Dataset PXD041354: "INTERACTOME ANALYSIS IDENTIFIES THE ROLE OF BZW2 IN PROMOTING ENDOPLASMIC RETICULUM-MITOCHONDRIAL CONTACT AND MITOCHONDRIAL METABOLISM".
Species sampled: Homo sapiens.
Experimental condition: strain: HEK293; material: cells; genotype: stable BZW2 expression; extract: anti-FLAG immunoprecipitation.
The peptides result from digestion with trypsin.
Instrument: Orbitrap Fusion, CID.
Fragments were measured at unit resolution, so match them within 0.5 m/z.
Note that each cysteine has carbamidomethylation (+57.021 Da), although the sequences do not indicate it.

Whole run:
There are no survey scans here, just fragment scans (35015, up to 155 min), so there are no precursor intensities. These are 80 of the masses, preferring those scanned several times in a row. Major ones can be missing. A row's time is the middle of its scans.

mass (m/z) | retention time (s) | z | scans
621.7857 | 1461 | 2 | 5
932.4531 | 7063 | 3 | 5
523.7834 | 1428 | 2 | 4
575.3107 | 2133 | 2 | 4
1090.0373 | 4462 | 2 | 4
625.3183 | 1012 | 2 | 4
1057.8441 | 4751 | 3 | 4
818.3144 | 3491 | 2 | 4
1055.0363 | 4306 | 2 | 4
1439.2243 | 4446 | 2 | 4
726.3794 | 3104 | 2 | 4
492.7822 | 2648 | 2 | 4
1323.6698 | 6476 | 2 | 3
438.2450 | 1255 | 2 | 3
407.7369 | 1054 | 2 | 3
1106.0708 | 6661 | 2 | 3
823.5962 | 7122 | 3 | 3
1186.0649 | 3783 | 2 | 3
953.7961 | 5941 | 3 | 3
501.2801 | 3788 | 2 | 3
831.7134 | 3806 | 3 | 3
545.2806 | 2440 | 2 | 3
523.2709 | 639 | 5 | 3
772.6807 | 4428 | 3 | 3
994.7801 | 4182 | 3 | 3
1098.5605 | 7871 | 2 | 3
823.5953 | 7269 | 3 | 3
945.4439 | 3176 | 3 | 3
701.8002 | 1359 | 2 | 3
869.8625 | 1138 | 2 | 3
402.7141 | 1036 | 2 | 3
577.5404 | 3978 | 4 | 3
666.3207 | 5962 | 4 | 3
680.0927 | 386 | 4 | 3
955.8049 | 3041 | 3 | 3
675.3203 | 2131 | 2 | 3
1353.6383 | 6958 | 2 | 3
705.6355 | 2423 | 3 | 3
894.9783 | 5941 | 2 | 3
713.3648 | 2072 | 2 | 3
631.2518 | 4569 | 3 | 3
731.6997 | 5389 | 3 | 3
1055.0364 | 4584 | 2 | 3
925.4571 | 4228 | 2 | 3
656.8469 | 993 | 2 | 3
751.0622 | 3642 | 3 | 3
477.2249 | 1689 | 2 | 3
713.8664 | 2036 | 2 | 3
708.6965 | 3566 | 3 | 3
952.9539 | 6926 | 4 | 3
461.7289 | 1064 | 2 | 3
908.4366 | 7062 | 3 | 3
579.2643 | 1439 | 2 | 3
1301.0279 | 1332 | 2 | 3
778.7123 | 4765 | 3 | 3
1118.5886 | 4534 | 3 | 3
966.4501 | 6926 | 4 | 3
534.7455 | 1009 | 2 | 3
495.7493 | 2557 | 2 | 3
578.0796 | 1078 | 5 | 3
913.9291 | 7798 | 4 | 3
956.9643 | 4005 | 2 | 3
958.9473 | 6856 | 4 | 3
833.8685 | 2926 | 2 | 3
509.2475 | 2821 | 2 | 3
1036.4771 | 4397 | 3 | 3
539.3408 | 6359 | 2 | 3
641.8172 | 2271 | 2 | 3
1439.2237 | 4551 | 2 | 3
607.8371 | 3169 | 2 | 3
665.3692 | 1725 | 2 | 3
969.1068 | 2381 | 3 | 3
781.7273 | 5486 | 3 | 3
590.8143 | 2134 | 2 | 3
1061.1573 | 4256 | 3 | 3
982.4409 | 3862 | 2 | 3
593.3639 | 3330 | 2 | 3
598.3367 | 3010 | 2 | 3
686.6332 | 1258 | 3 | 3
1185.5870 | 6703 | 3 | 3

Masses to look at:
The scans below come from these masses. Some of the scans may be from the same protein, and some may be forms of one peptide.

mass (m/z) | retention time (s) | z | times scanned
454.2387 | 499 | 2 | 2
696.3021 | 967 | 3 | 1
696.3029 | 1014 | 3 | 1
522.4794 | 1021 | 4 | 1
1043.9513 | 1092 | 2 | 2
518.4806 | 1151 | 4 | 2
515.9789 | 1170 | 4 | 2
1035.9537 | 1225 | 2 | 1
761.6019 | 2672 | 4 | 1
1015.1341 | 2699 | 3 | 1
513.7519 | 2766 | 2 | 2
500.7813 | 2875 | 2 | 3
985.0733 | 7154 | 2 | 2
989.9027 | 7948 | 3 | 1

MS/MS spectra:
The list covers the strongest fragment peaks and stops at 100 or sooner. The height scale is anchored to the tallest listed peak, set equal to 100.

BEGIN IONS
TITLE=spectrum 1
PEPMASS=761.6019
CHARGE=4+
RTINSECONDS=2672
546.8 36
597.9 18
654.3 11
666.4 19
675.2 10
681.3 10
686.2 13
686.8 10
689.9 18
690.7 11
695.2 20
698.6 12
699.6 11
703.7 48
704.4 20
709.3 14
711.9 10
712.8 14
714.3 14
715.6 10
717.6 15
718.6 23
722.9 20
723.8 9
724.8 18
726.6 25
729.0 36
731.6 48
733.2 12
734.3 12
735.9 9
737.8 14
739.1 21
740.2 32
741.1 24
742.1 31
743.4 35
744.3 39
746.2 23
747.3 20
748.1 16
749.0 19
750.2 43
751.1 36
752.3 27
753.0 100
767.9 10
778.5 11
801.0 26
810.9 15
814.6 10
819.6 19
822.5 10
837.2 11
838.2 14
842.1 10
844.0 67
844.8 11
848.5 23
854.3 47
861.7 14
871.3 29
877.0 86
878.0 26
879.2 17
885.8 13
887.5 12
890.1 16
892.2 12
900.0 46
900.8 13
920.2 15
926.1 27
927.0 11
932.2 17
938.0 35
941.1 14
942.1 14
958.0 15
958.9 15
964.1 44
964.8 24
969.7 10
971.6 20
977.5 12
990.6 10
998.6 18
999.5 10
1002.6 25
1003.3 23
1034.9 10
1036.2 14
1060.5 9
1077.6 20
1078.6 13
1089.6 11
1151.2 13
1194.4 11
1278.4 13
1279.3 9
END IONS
Peak annotations: 714.3 -> y6, 819.6 -> y13 2+, 546.8 -> y13 3+, 998.6 -> y16 2+, 1077.6 -> y18 2+, 1151.2 -> y19 2+, 854.3 -> y21 3+, 900.0 -> y22 3+, 938.0 -> y23 3+, 743.4 -> b6, 977.5 -> b8, 703.7 -> b12 2+, 887.5 -> b15 2+, 844.0 -> b21 3+, 964.1 -> b24 3+, 877.0 -> y14 2+ or b22 3+
Shortlist:
1) MTNHCVFSANEDHETIR[Label:13C(6)15N(4)]NYAQVFNK[Label:13C(6)15N(2)] (99%)
Source protein: eIF5-mimic protein 1 (BZW2, Q9Y6E2)

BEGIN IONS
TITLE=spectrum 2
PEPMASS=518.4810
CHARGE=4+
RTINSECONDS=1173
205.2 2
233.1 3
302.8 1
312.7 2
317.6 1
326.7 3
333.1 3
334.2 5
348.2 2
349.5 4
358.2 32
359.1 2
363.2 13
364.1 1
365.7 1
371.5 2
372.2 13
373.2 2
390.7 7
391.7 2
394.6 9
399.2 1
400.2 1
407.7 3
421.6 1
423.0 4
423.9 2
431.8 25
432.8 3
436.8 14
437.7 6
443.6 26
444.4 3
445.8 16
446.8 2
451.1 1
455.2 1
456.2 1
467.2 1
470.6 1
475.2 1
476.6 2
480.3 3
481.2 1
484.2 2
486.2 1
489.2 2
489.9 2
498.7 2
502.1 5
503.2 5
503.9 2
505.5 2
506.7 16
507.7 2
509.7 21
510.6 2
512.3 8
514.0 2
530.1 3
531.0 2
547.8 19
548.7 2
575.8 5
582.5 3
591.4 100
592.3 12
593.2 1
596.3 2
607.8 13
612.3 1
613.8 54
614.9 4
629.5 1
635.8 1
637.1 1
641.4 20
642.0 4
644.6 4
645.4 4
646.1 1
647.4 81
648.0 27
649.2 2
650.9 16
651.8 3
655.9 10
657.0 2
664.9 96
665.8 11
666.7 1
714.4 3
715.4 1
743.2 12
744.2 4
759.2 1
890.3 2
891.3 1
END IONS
Relative to scan 1, the neutral mass is about 972.48 Da lighter. Shared peaks include scan 1's b6. Moved by the same mass, divided by the ion's charge: that scan's y16 2+ to 512.3 (y8 2+ here), y18 2+ to 591.4 (y10 2+ here), y19 2+ to 664.9 (y11 2+ here), y23 3+ to 613.8 (y15 3+ here).
Peak annotations: 512.3 -> y8 2+, 547.8 -> y9 2+, 591.4 -> y10 2+, 394.6 -> y10 3+, 664.9 -> y11 2+, 443.6 -> y11 3+, 714.4 -> y12 2+, 613.8 -> y15 3+, 647.4 -> y16 3+, 233.1 -> b2, 484.2 -> b4, 743.2 -> b6, 372.2 -> b6 2+, 890.3 -> b7, 445.8 -> b7 2+, 489.2 -> b8 2+, 655.9 -> y11-H2O 2+, 744.2 -> b6 isotope, 891.3 -> b7 isotope
Shortlist:
1) MTNHCVFSANEDHETIR[Label:13C(6)15N(4)] (99%)
Source protein: eIF5-mimic protein 1 (BZW2, Q9Y6E2)

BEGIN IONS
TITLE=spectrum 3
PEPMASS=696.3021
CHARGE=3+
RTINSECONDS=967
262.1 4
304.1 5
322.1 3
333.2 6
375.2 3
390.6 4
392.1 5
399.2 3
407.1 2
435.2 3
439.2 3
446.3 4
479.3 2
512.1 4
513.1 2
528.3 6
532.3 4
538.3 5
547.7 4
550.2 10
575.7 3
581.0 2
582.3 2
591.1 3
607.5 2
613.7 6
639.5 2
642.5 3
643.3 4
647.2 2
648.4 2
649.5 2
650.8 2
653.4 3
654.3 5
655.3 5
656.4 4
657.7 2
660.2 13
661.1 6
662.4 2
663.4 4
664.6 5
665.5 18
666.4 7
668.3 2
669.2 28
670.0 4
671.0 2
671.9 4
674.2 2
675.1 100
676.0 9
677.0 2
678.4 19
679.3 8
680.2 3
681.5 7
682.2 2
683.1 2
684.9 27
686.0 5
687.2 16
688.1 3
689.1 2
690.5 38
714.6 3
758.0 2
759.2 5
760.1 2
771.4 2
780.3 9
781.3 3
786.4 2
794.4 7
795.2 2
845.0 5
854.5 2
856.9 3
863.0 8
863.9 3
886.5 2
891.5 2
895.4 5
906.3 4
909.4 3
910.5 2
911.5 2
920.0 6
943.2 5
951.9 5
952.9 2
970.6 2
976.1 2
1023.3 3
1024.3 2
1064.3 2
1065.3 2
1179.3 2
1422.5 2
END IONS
Relative to scan 2, the neutral mass is about 15.99 Da heavier. Shared peaks include that scan's y12 2+. Moved by the same mass: scan 2's b6 to 759.2, b7 to 906.3.
Peak annotations: 399.2 -> y3, 528.3 -> y4, 665.5 -> y5, 909.4 -> y7, 1023.3 -> y8, 714.6 -> y12 2+, 794.4 -> y13 2+, 863.0 -> y14 2+, 920.0 -> y15 2+, 970.6 -> y16 2+, 660.2 -> b5, 759.2 -> b6, 906.3 -> b7, 654.3 -> b11 2+, 1422.5 -> b12, 845.0 -> b14 2+, 895.4 -> b15 2+, 951.9 -> b16 2+, 780.3 -> y6 or b13 2+, 690.5 -> prec-H2O 3+, 661.1 -> b5 isotope, 666.4 -> y5 isotope, 760.1 -> b6 isotope, 910.5 -> y7 isotope, 1024.3 -> y8 isotope
Shortlist:
1) M[Oxidation]TNHCVFSANEDHETIR[Label:13C(6)15N(4)] (99%)
Source protein: eIF5-mimic protein 1 (BZW2, Q9Y6E2)

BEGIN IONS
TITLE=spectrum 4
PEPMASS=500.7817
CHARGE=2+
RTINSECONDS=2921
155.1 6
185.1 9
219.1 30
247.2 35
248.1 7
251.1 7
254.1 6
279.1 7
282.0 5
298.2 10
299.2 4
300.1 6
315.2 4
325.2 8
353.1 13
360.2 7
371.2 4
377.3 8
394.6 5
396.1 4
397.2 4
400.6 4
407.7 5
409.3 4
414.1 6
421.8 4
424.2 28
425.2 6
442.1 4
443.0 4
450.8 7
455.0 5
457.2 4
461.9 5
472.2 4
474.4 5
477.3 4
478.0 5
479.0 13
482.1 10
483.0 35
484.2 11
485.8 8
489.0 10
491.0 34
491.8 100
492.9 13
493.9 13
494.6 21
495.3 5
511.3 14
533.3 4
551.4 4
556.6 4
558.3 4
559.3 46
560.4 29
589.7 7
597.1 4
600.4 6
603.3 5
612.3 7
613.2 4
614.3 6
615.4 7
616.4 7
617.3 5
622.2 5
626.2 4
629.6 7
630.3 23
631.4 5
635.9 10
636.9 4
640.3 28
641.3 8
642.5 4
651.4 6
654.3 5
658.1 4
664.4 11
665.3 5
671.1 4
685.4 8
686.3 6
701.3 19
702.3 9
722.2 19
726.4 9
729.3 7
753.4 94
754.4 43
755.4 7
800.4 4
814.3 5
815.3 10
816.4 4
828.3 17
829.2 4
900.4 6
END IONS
Peak annotations: 155.1 -> y1, 254.1 -> y2, 325.2 -> y3, 472.2 -> y4, 559.3 -> y5, 630.3 -> y6, 701.3 -> y7, 300.1 -> b3, 371.2 -> b4, 442.1 -> b5, 612.3 -> y6-H2O, 282.0 -> b3-H2O, 353.1 -> b4-H2O, 424.2 -> b5-H2O, 511.3 -> b6-H2O, 729.3 -> b8-H2O, 828.3 -> b9-H2O, 491.8 -> prec-H2O 2+, 425.2 -> b5-H2O isotope, 631.4 -> y6 isotope, 702.3 -> y7 isotope, 829.2 -> b9-H2O isotope
Shortlist:
1) EGIAASFAVK[Label:13C(6)15N(2)] (99%)
Source protein: eIF5-mimic protein 1 (BZW2, Q9Y6E2)

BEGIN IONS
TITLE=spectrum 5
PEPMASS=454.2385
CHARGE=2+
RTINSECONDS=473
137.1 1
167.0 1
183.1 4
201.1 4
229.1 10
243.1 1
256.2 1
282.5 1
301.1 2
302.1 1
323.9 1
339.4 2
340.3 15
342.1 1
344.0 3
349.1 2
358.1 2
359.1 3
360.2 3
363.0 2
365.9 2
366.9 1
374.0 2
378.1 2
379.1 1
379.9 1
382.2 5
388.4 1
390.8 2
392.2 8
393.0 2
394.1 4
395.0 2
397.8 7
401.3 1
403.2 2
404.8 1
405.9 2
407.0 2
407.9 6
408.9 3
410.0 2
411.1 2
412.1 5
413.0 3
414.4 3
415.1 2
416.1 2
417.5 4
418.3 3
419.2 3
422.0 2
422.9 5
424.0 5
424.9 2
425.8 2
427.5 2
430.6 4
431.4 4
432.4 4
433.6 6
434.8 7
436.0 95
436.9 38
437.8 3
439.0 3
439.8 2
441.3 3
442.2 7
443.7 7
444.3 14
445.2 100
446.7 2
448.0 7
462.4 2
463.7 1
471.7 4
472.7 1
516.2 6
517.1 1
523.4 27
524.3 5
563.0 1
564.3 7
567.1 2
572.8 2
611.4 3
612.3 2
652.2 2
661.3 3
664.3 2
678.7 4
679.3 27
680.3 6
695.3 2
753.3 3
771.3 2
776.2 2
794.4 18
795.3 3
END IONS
Peak annotations: 564.3 -> y5, 679.3 -> y6, 340.3 -> y6 2+, 794.4 -> y7, 229.1 -> b2, 344.0 -> b3, 516.2 -> b5, 753.3 -> b7, 201.1 -> a2, 445.2 -> prec-H2O 2+, 517.1 -> b5 isotope, 680.3 -> y6 isotope, 795.3 -> y7 isotope
Shortlist:
1) IDDGDK[Label:13C(6)15N(2)]TK[Label:13C(6)15N(2)] (99%)
Source protein: eIF5-mimic protein 1 (BZW2, Q9Y6E2)

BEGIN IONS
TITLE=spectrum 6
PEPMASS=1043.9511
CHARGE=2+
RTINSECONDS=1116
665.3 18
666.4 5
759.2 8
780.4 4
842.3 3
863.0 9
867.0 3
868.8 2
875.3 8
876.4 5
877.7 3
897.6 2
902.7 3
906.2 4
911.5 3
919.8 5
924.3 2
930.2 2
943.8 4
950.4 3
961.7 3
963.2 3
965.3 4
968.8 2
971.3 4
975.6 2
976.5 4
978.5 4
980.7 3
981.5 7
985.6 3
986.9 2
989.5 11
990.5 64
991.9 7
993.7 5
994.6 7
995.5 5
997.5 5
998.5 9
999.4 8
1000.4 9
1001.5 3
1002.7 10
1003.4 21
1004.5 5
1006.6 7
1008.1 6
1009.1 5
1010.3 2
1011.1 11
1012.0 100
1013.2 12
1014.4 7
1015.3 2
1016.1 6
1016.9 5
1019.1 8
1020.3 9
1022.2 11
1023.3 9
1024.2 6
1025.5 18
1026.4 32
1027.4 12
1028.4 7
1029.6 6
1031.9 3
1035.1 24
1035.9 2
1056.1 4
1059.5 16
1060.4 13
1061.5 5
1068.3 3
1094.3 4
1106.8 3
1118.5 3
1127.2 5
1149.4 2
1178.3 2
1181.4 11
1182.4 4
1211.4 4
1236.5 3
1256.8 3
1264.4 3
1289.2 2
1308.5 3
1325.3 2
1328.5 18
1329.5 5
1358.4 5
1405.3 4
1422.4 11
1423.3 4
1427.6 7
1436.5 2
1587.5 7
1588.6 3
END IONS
The same neutral mass as scan 3, in a different charge state, but 2 min later. Recurring here: that scan's b6, b7, b12, y5 and y14 2+.
Peak annotations: 665.3 -> y5, 780.4 -> y6, 1094.3 -> y9, 1181.4 -> y10, 1328.5 -> y11, 1427.6 -> y12, 863.0 -> y14 2+, 759.2 -> b6, 906.2 -> b7, 1178.3 -> b10, 1422.4 -> b12, 1405.3 -> b12-NH3, 1035.1 -> prec-H2O 2+, 666.4 -> y5 isotope, 1182.4 -> y10 isotope, 1329.5 -> y11 isotope, 1423.3 -> b12 isotope
Shortlist:
1) M[Oxidation]TNHCVFSANEDHETIR[Label:13C(6)15N(4)] (99%)
Source protein: eIF5-mimic protein 1 (BZW2, Q9Y6E2)

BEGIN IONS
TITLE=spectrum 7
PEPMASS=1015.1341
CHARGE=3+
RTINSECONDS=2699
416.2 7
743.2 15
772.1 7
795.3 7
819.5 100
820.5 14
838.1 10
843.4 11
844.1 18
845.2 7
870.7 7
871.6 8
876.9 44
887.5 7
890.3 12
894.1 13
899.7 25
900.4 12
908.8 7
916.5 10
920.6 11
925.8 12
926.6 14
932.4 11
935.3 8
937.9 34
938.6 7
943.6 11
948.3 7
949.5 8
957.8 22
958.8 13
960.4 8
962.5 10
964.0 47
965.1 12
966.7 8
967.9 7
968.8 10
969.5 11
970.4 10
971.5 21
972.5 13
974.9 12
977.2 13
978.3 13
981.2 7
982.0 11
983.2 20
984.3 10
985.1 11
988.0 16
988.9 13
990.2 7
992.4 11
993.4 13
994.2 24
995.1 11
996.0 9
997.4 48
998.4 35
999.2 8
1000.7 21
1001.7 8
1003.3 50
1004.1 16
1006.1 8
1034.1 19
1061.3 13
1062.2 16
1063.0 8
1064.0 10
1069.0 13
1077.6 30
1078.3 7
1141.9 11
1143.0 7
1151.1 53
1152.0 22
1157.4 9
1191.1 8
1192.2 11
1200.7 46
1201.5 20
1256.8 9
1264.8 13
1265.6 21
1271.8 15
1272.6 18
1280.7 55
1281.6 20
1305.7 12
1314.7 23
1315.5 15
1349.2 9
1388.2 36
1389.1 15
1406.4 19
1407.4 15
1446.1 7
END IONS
Same neutral mass as scan 1, in a different charge state and at about the same time. Shared peaks include that scan's b6, b15 2+, b24 3+, y13 2+, y18 2+, y19 2+ and y23 3+.
Peak annotations: 416.2 -> y3, 1157.4 -> y9, 819.5 -> y13 2+, 1034.1 -> y17 2+, 1077.6 -> y18 2+, 1151.1 -> y19 2+, 1200.7 -> y20 2+, 1280.7 -> y21 2+, 1349.2 -> y22 2+, 937.9 -> y23 3+, 743.2 -> b6, 890.3 -> b7, 887.5 -> b15 2+, 1314.7 -> b22 2+, 1388.2 -> b23 2+, 964.0 -> b24 3+, 960.4 -> b8-NH3, 876.9 -> y14 2+ or b22 3+, 1406.4 -> y23 2+ or b12
Shortlist:
1) MTNHCVFSANEDHETIR[Label:13C(6)15N(4)]NYAQVFNK[Label:13C(6)15N(2)] (99%)
Source protein: eIF5-mimic protein 1 (BZW2, Q9Y6E2)

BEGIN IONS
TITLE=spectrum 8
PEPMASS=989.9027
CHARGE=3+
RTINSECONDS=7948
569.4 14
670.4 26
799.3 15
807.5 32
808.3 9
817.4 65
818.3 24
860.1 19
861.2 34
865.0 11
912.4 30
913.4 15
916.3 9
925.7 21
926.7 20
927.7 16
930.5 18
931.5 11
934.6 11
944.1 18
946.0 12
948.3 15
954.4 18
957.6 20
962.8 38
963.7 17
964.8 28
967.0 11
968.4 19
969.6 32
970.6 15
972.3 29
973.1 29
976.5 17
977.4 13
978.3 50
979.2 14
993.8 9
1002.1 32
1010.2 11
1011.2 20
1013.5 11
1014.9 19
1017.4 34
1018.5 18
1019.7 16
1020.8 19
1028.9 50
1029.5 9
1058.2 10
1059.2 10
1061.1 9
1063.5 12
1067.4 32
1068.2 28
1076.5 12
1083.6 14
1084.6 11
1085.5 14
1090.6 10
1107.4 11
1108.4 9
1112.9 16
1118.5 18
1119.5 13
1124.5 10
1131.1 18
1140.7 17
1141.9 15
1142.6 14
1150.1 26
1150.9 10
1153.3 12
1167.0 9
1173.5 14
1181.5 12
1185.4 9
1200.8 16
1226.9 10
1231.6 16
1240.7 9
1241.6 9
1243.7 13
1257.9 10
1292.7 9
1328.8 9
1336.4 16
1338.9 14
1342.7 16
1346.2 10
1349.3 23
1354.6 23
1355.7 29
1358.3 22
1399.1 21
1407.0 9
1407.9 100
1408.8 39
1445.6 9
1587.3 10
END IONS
Peak annotations: 569.4 -> y5, 670.4 -> y6, 817.4 -> y7, 930.5 -> y8, 1017.4 -> y9, 1118.5 -> y10, 1231.6 -> y11, 1445.6 -> y13, 807.5 -> y15 2+, 1028.9 -> y20 2+, 1226.9 -> y24 2+, 912.4 -> b9, 969.6 -> b10, 1083.6 -> b11, 1354.6 -> b14, 925.7 -> b19 2+, 1257.9 -> b25 2+, 1067.4 -> b22-H2O 2+, 799.3 -> b8 or y7-H2O, 818.3 -> y7 isotope, 913.4 -> b9 isotope, 931.5 -> y8 isotope, 970.6 -> b10 isotope, 1018.5 -> y9 isotope, 1084.6 -> b11 isotope, 1119.5 -> y10 isotope
Shortlist:
1) LAMLSGILLGNGTLPATILTSLFTDSLVK[Label:13C(6)15N(2)] (99%)
Source protein: eIF5-mimic protein 1 (BZW2, Q9Y6E2)

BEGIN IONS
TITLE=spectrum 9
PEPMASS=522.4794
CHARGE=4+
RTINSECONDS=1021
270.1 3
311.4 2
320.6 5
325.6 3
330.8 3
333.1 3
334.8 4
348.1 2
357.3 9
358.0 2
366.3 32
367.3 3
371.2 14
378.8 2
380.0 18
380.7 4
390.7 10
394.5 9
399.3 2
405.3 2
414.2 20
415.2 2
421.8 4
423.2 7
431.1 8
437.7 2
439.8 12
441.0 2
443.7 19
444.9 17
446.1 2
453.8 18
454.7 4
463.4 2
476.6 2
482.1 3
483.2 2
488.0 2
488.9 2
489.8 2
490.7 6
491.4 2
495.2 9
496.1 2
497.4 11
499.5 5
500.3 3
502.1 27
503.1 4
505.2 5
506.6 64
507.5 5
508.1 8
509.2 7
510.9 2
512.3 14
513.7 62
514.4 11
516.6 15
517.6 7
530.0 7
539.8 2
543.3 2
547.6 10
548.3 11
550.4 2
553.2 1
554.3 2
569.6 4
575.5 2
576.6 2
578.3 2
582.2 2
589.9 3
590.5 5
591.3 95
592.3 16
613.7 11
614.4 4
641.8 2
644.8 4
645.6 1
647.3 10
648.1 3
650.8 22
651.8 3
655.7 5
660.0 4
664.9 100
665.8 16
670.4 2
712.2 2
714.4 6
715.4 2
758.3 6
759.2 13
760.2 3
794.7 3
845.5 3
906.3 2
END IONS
The same neutral mass as scan 3, in a different charge state. The peaks in common include scan 3's b6, b7, y3 and y12 2+.
Peak annotations: 399.3 -> y3, 390.7 -> y6 2+, 512.3 -> y8 2+, 547.6 -> y9 2+, 591.3 -> y10 2+, 394.5 -> y10 3+, 664.9 -> y11 2+, 443.7 -> y11 3+, 714.4 -> y12 2+, 613.7 -> y15 3+, 759.2 -> b6, 380.0 -> b6 2+, 906.3 -> b7, 453.8 -> b7 2+, 497.4 -> b8 2+, 647.3 -> y5-H2O or y16 3+, 760.2 -> b6 isotope
Shortlist:
1) M[Oxidation]TNHCVFSANEDHETIR[Label:13C(6)15N(4)] (98%)
Source protein: eIF5-mimic protein 1 (BZW2, Q9Y6E2)

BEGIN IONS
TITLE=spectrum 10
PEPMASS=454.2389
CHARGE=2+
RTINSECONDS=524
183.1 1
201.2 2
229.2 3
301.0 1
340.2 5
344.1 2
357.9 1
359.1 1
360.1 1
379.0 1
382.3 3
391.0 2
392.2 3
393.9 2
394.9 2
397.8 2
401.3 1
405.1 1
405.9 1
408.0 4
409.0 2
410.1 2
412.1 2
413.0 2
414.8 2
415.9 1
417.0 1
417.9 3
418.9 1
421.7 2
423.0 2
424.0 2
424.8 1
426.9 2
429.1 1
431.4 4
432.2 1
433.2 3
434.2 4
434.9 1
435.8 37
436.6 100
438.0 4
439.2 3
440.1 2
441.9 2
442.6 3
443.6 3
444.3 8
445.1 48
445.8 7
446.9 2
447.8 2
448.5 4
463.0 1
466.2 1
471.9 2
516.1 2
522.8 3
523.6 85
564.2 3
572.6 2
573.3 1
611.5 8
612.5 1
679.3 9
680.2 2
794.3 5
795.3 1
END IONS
Peak annotations: 392.2 -> y3, 564.2 -> y5, 679.3 -> y6, 340.2 -> y6 2+, 794.3 -> y7, 229.2 -> b2, 445.1 -> prec-H2O 2+, 680.2 -> y6 isotope, 795.3 -> y7 isotope
Shortlist:
1) IDDGDK[Label:13C(6)15N(2)]TK[Label:13C(6)15N(2)] (35%)
Source protein: eIF5-mimic protein 1 (BZW2, Q9Y6E2), if the peptide is right

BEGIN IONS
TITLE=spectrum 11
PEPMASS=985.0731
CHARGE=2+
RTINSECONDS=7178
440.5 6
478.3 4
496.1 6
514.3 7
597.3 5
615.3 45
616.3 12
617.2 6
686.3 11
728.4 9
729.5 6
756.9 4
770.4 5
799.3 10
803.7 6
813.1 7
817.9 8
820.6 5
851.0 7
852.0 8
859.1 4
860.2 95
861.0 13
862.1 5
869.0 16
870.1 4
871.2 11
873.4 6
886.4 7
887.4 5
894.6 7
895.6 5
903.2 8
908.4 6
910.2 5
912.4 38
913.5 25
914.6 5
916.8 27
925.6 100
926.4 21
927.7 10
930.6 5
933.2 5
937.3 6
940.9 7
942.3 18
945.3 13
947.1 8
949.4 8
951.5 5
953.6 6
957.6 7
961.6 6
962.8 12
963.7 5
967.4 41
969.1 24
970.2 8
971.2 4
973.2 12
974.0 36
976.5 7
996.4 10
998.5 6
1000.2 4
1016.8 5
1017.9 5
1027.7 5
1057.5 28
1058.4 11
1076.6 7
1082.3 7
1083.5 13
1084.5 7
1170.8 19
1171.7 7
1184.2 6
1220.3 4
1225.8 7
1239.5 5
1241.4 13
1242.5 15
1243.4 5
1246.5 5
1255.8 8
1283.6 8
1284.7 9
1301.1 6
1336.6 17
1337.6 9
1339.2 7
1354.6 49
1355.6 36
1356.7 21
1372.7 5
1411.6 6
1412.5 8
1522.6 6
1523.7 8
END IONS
Relative to scan 8, this peptide measures about 998.55 Da lighter. Recurring here: scan 8's b9, b11 and b14.
Peak annotations: 615.3 -> y6, 728.4 -> y7, 886.4 -> y9, 1057.5 -> y11, 1170.8 -> y12, 1283.6 -> y13, 686.3 -> b7, 799.3 -> b8, 912.4 -> b9, 1083.5 -> b11, 1241.4 -> b13, 1354.6 -> b14, 597.3 -> y6-H2O, 1523.7 -> y16-NH3, 951.5 -> b10-H2O, 1336.6 -> b14-H2O, 616.3 -> y6 isotope, 913.5 -> b9 isotope, 1058.4 -> y11 isotope, 1084.5 -> b11 isotope, 1171.7 -> y12 isotope, 1355.6 -> b14 isotope
Shortlist:
1) LAMLSGILLGNGTLPATILT (90%)
Source protein: eIF5-mimic protein 1 (BZW2, Q9Y6E2)

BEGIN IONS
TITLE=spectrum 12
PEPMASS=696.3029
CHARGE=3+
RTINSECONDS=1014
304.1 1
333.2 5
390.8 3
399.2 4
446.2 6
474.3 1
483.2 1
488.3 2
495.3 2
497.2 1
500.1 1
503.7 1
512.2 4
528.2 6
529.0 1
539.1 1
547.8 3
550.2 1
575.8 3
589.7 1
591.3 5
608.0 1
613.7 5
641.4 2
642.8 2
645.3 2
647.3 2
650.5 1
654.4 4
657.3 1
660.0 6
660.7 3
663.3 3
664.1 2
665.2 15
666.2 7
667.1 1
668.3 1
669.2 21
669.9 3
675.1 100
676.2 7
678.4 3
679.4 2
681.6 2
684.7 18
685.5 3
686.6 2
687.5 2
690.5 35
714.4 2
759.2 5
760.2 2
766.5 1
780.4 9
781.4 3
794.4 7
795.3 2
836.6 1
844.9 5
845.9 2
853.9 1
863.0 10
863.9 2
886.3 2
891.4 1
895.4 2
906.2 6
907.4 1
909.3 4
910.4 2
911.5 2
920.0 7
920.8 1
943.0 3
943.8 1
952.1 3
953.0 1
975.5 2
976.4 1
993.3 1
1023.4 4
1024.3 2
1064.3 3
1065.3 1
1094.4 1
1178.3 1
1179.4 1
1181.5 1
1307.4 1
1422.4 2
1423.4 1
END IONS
Same neutral mass as scan 6, at another charge, but 2 min earlier. Shared peaks include that scan's b6, b7, y5 and y14 2+.
Peak annotations: 399.2 -> y3, 528.2 -> y4, 665.2 -> y5, 333.2 -> y5 2+, 390.8 -> y6 2+, 909.3 -> y7, 1023.4 -> y8, 512.2 -> y8 2+, 547.8 -> y9 2+, 591.3 -> y10 2+, 714.4 -> y12 2+, 794.4 -> y13 2+, 863.0 -> y14 2+, 920.0 -> y15 2+, 660.0 -> b5, 759.2 -> b6, 906.2 -> b7, 1064.3 -> b9, 654.4 -> b11 2+, 844.9 -> b14 2+, 895.4 -> b15 2+, 952.1 -> b16 2+, 780.4 -> y6 or b13 2+, 690.5 -> prec-H2O 3+, 529.0 -> y4 isotope, 666.2 -> y5 isotope, 760.2 -> b6 isotope, 907.4 -> b7 isotope, 910.4 -> y7 isotope, 1024.3 -> y8 isotope, 1065.3 -> b9 isotope
Shortlist:
1) M[Oxidation]TNHCVFSANEDHETIR[Label:13C(6)15N(4)] (99%)
Source protein: eIF5-mimic protein 1 (BZW2, Q9Y6E2)

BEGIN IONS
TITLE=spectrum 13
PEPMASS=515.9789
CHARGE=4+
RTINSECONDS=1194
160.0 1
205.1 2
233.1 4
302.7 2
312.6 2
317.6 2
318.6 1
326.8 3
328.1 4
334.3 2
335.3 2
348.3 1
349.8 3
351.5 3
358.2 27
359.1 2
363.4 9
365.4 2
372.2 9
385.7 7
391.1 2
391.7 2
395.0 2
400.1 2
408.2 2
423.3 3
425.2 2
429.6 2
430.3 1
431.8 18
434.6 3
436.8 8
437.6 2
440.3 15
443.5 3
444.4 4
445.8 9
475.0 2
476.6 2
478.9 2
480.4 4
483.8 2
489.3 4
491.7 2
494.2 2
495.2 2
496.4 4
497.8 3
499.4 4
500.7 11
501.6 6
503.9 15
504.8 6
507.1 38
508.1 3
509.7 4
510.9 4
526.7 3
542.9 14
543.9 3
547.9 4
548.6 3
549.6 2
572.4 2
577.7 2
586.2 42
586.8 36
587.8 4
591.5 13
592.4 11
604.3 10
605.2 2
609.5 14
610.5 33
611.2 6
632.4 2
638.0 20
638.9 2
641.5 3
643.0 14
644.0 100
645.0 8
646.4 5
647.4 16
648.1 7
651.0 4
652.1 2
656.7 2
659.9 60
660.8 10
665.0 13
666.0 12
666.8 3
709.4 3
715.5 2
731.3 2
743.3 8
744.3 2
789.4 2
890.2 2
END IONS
Relative to scan 2, the neutral mass is about 10.01 Da lighter. The peaks in common include that scan's b2, b6, b7 2+ and b8 2+. Shifted by that mass, divided by the ion's charge: that scan's y8 2+ to 507.1, y9 2+ to 542.9, y10 2+ to 586.2, y11 2+ to 659.9, y11 3+ to 440.3.
Peak annotations: 507.1 -> y8 2+, 542.9 -> y9 2+, 586.2 -> y10 2+, 659.9 -> y11 2+, 440.3 -> y11 3+, 709.4 -> y12 2+, 789.4 -> y13 2+, 610.5 -> y15 3+, 233.1 -> b2, 743.3 -> b6, 445.8 -> b7 2+, 489.3 -> b8 2+, 646.4 -> b11 2+, 372.2 -> b6 2+ or y3-NH3, 644.0 -> b5 or y16 3+, 744.3 -> b6 isotope
Shortlist:
1) MTNHCVFSANEDHETIR (99%)
Source protein: eIF5-mimic protein 1 (BZW2, Q9Y6E2)

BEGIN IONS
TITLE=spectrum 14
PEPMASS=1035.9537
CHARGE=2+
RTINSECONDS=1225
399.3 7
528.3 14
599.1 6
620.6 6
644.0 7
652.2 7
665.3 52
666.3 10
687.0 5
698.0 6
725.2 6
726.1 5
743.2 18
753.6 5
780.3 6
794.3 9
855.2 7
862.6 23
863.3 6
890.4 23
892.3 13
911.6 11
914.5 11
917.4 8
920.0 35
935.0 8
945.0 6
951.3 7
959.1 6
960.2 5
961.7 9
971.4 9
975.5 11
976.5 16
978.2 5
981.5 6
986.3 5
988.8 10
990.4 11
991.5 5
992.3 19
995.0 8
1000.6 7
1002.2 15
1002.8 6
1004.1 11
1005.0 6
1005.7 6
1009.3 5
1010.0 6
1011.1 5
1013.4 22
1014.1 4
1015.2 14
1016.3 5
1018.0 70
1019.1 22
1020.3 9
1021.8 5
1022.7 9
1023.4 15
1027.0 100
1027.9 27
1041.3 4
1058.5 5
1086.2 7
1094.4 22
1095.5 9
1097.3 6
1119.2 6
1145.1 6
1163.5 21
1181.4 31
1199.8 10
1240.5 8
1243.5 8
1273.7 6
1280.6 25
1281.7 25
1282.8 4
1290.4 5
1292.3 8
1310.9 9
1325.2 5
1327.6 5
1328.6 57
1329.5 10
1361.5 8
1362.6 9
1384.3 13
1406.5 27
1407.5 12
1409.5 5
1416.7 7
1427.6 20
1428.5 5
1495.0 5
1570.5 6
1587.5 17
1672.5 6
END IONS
Relative to scan 3, the neutral mass is about 15.99 Da lighter. The peaks in common include scan 3's y3, y4, y5, y8, y13 2+ and y15 2+. Moved by the same mass: scan 3's b5 to 644.0, b6 to 743.2, b7 to 890.4, b12 to 1406.5.
Peak annotations: 399.3 -> y3, 528.3 -> y4, 665.3 -> y5, 780.3 -> y6, 1023.4 -> y8, 1094.4 -> y9, 1181.4 -> y10, 1328.6 -> y11, 1427.6 -> y12, 1587.5 -> y13, 794.3 -> y13 2+, 920.0 -> y15 2+, 644.0 -> b5, 743.2 -> b6, 890.4 -> b7, 1406.5 -> b12, 1672.5 -> b14, 892.3 -> y7-NH3, 1163.5 -> y10-H2O, 1570.5 -> y13-NH3, 725.2 -> b6-H2O, 1027.0 -> prec-H2O 2+, 666.3 -> y5 isotope, 1095.5 -> y9 isotope, 1329.5 -> y11 isotope, 1407.5 -> b12 isotope, 1428.5 -> y12 isotope
Shortlist:
1) MTNHCVFSANEDHETIR[Label:13C(6)15N(4)] (99%)
Source protein: eIF5-mimic protein 1 (BZW2, Q9Y6E2)

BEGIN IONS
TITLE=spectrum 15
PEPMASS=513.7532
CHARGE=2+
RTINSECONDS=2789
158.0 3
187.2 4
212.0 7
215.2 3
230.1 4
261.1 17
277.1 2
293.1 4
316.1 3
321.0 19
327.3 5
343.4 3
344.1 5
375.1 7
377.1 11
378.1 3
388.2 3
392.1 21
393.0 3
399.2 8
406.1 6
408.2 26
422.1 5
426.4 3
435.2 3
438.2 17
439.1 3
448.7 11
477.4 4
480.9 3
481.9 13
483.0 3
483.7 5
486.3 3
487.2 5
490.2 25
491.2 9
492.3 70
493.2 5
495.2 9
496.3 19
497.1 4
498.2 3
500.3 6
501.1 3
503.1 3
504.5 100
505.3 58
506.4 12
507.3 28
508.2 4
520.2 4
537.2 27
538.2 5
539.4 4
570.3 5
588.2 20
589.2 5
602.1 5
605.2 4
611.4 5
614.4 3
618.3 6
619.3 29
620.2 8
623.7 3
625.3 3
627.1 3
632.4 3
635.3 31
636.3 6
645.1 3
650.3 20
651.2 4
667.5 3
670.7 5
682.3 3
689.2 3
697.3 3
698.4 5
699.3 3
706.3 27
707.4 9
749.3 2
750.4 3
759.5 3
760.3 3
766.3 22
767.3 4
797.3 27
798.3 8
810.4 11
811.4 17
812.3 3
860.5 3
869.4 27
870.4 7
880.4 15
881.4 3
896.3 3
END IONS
Peak annotations: 261.1 -> y2, 408.2 -> y3, 507.3 -> y4, 635.3 -> y5, 706.3 -> y6, 869.4 -> y7, 158.0 -> b1, 321.0 -> b2, 392.1 -> b3, 520.2 -> b4, 619.3 -> b5, 766.3 -> b6, 880.4 -> b7, 490.2 -> y4-NH3, 618.3 -> y5-NH3, 375.1 -> b3-NH3, 749.3 -> b6-NH3, 293.1 -> a2, 504.5 -> prec-H2O 2+, 393.0 -> b3 isotope, 491.2 -> y4-NH3 isotope, 508.2 -> y4 isotope, 620.2 -> b5 isotope, 636.3 -> y5 isotope, 707.4 -> y6 isotope, 767.3 -> b6 isotope, 870.4 -> y7 isotope, 881.4 -> b7 isotope
Shortlist:
1) [Carbamyl]-NYAQVFNK (90%)
Source protein: eIF5-mimic protein 1 (BZW2, Q9Y6E2)

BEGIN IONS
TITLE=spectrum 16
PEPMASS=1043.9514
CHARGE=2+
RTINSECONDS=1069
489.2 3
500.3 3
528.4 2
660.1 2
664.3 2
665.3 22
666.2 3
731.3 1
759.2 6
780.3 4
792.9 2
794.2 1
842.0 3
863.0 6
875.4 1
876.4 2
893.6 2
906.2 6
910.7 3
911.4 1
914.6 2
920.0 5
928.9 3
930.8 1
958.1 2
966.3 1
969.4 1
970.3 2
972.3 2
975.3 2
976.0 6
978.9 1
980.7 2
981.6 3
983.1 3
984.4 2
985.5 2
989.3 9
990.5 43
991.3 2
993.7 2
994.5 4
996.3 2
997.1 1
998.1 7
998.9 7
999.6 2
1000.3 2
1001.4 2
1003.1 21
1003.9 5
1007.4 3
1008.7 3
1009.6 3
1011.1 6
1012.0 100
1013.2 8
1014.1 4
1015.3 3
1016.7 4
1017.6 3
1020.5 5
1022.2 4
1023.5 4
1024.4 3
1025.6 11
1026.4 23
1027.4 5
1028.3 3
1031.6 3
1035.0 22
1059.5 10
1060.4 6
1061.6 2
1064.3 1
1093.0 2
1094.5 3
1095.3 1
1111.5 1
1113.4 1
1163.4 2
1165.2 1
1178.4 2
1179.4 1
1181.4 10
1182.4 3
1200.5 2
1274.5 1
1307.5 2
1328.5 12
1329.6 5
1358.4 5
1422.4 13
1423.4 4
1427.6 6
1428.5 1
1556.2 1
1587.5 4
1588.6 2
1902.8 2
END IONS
Same precursor as scan 6. The peaks in common include that scan's b12, y5, y6, y9, y10, y11, y12 and y14 2+.
Peak annotations: 665.3 -> y5, 780.3 -> y6, 1094.5 -> y9, 1181.4 -> y10, 1328.5 -> y11, 1427.6 -> y12, 863.0 -> y14 2+, 920.0 -> y15 2+, 660.1 -> b5, 759.2 -> b6, 906.2 -> b7, 1178.4 -> b10, 1307.5 -> b11, 1422.4 -> b12, 1163.4 -> y10-H2O, 1035.0 -> prec-H2O 2+, 666.2 -> y5 isotope, 1095.3 -> y9 isotope, 1179.4 -> b10 isotope, 1182.4 -> y10 isotope, 1329.6 -> y11 isotope, 1423.4 -> b12 isotope, 1428.5 -> y12 isotope
Shortlist:
1) M[Oxidation]TNHCVFSANEDHETIR[Label:13C(6)15N(4)] (99%)
Source protein: eIF5-mimic protein 1 (BZW2, Q9Y6E2)

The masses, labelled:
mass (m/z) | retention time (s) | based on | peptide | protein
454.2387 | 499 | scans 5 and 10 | IDDGDK[Label:13C(6)15N(2)]TK[Label:13C(6)15N(2)] | BZW2
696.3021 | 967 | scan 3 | M[Oxidation]TNHCVFSANEDHETIR[Label:13C(6)15N(4)] | BZW2
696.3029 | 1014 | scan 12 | M[Oxidation]TNHCVFSANEDHETIR[Label:13C(6)15N(4)] | BZW2
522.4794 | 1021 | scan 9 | M[Oxidation]TNHCVFSANEDHETIR[Label:13C(6)15N(4)] | BZW2
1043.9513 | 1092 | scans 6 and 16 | M[Oxidation]TNHCVFSANEDHETIR[Label:13C(6)15N(4)] | BZW2
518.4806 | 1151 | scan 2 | MTNHCVFSANEDHETIR[Label:13C(6)15N(4)] | BZW2
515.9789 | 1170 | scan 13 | MTNHCVFSANEDHETIR | BZW2
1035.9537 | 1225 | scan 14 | MTNHCVFSANEDHETIR[Label:13C(6)15N(4)] | BZW2
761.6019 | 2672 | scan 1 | MTNHCVFSANEDHETIR[Label:13C(6)15N(4)]NYAQVFNK[Label:13C(6)15N(2)] | BZW2
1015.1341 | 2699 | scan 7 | MTNHCVFSANEDHETIR[Label:13C(6)15N(4)]NYAQVFNK[Label:13C(6)15N(2)] | BZW2
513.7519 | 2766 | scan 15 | [Carbamyl]-NYAQVFNK | BZW2
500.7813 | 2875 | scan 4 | EGIAASFAVK[Label:13C(6)15N(2)] | BZW2
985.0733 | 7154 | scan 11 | LAMLSGILLGNGTLPATILT | BZW2
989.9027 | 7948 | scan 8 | LAMLSGILLGNGTLPATILTSLFTDSLVK[Label:13C(6)15N(2)] | BZW2

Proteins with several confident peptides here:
- Scans 1, 2, 3, 4, 5, 6, 7, 8, 9, 11, 12, 13, 14, 15 and 16: 7 peptides of eIF5-mimic protein 1 (BZW2, Q9Y6E2). These scans cover residues 85-117 and 151-189 of its 419 residues. Scan 10 may belong here too.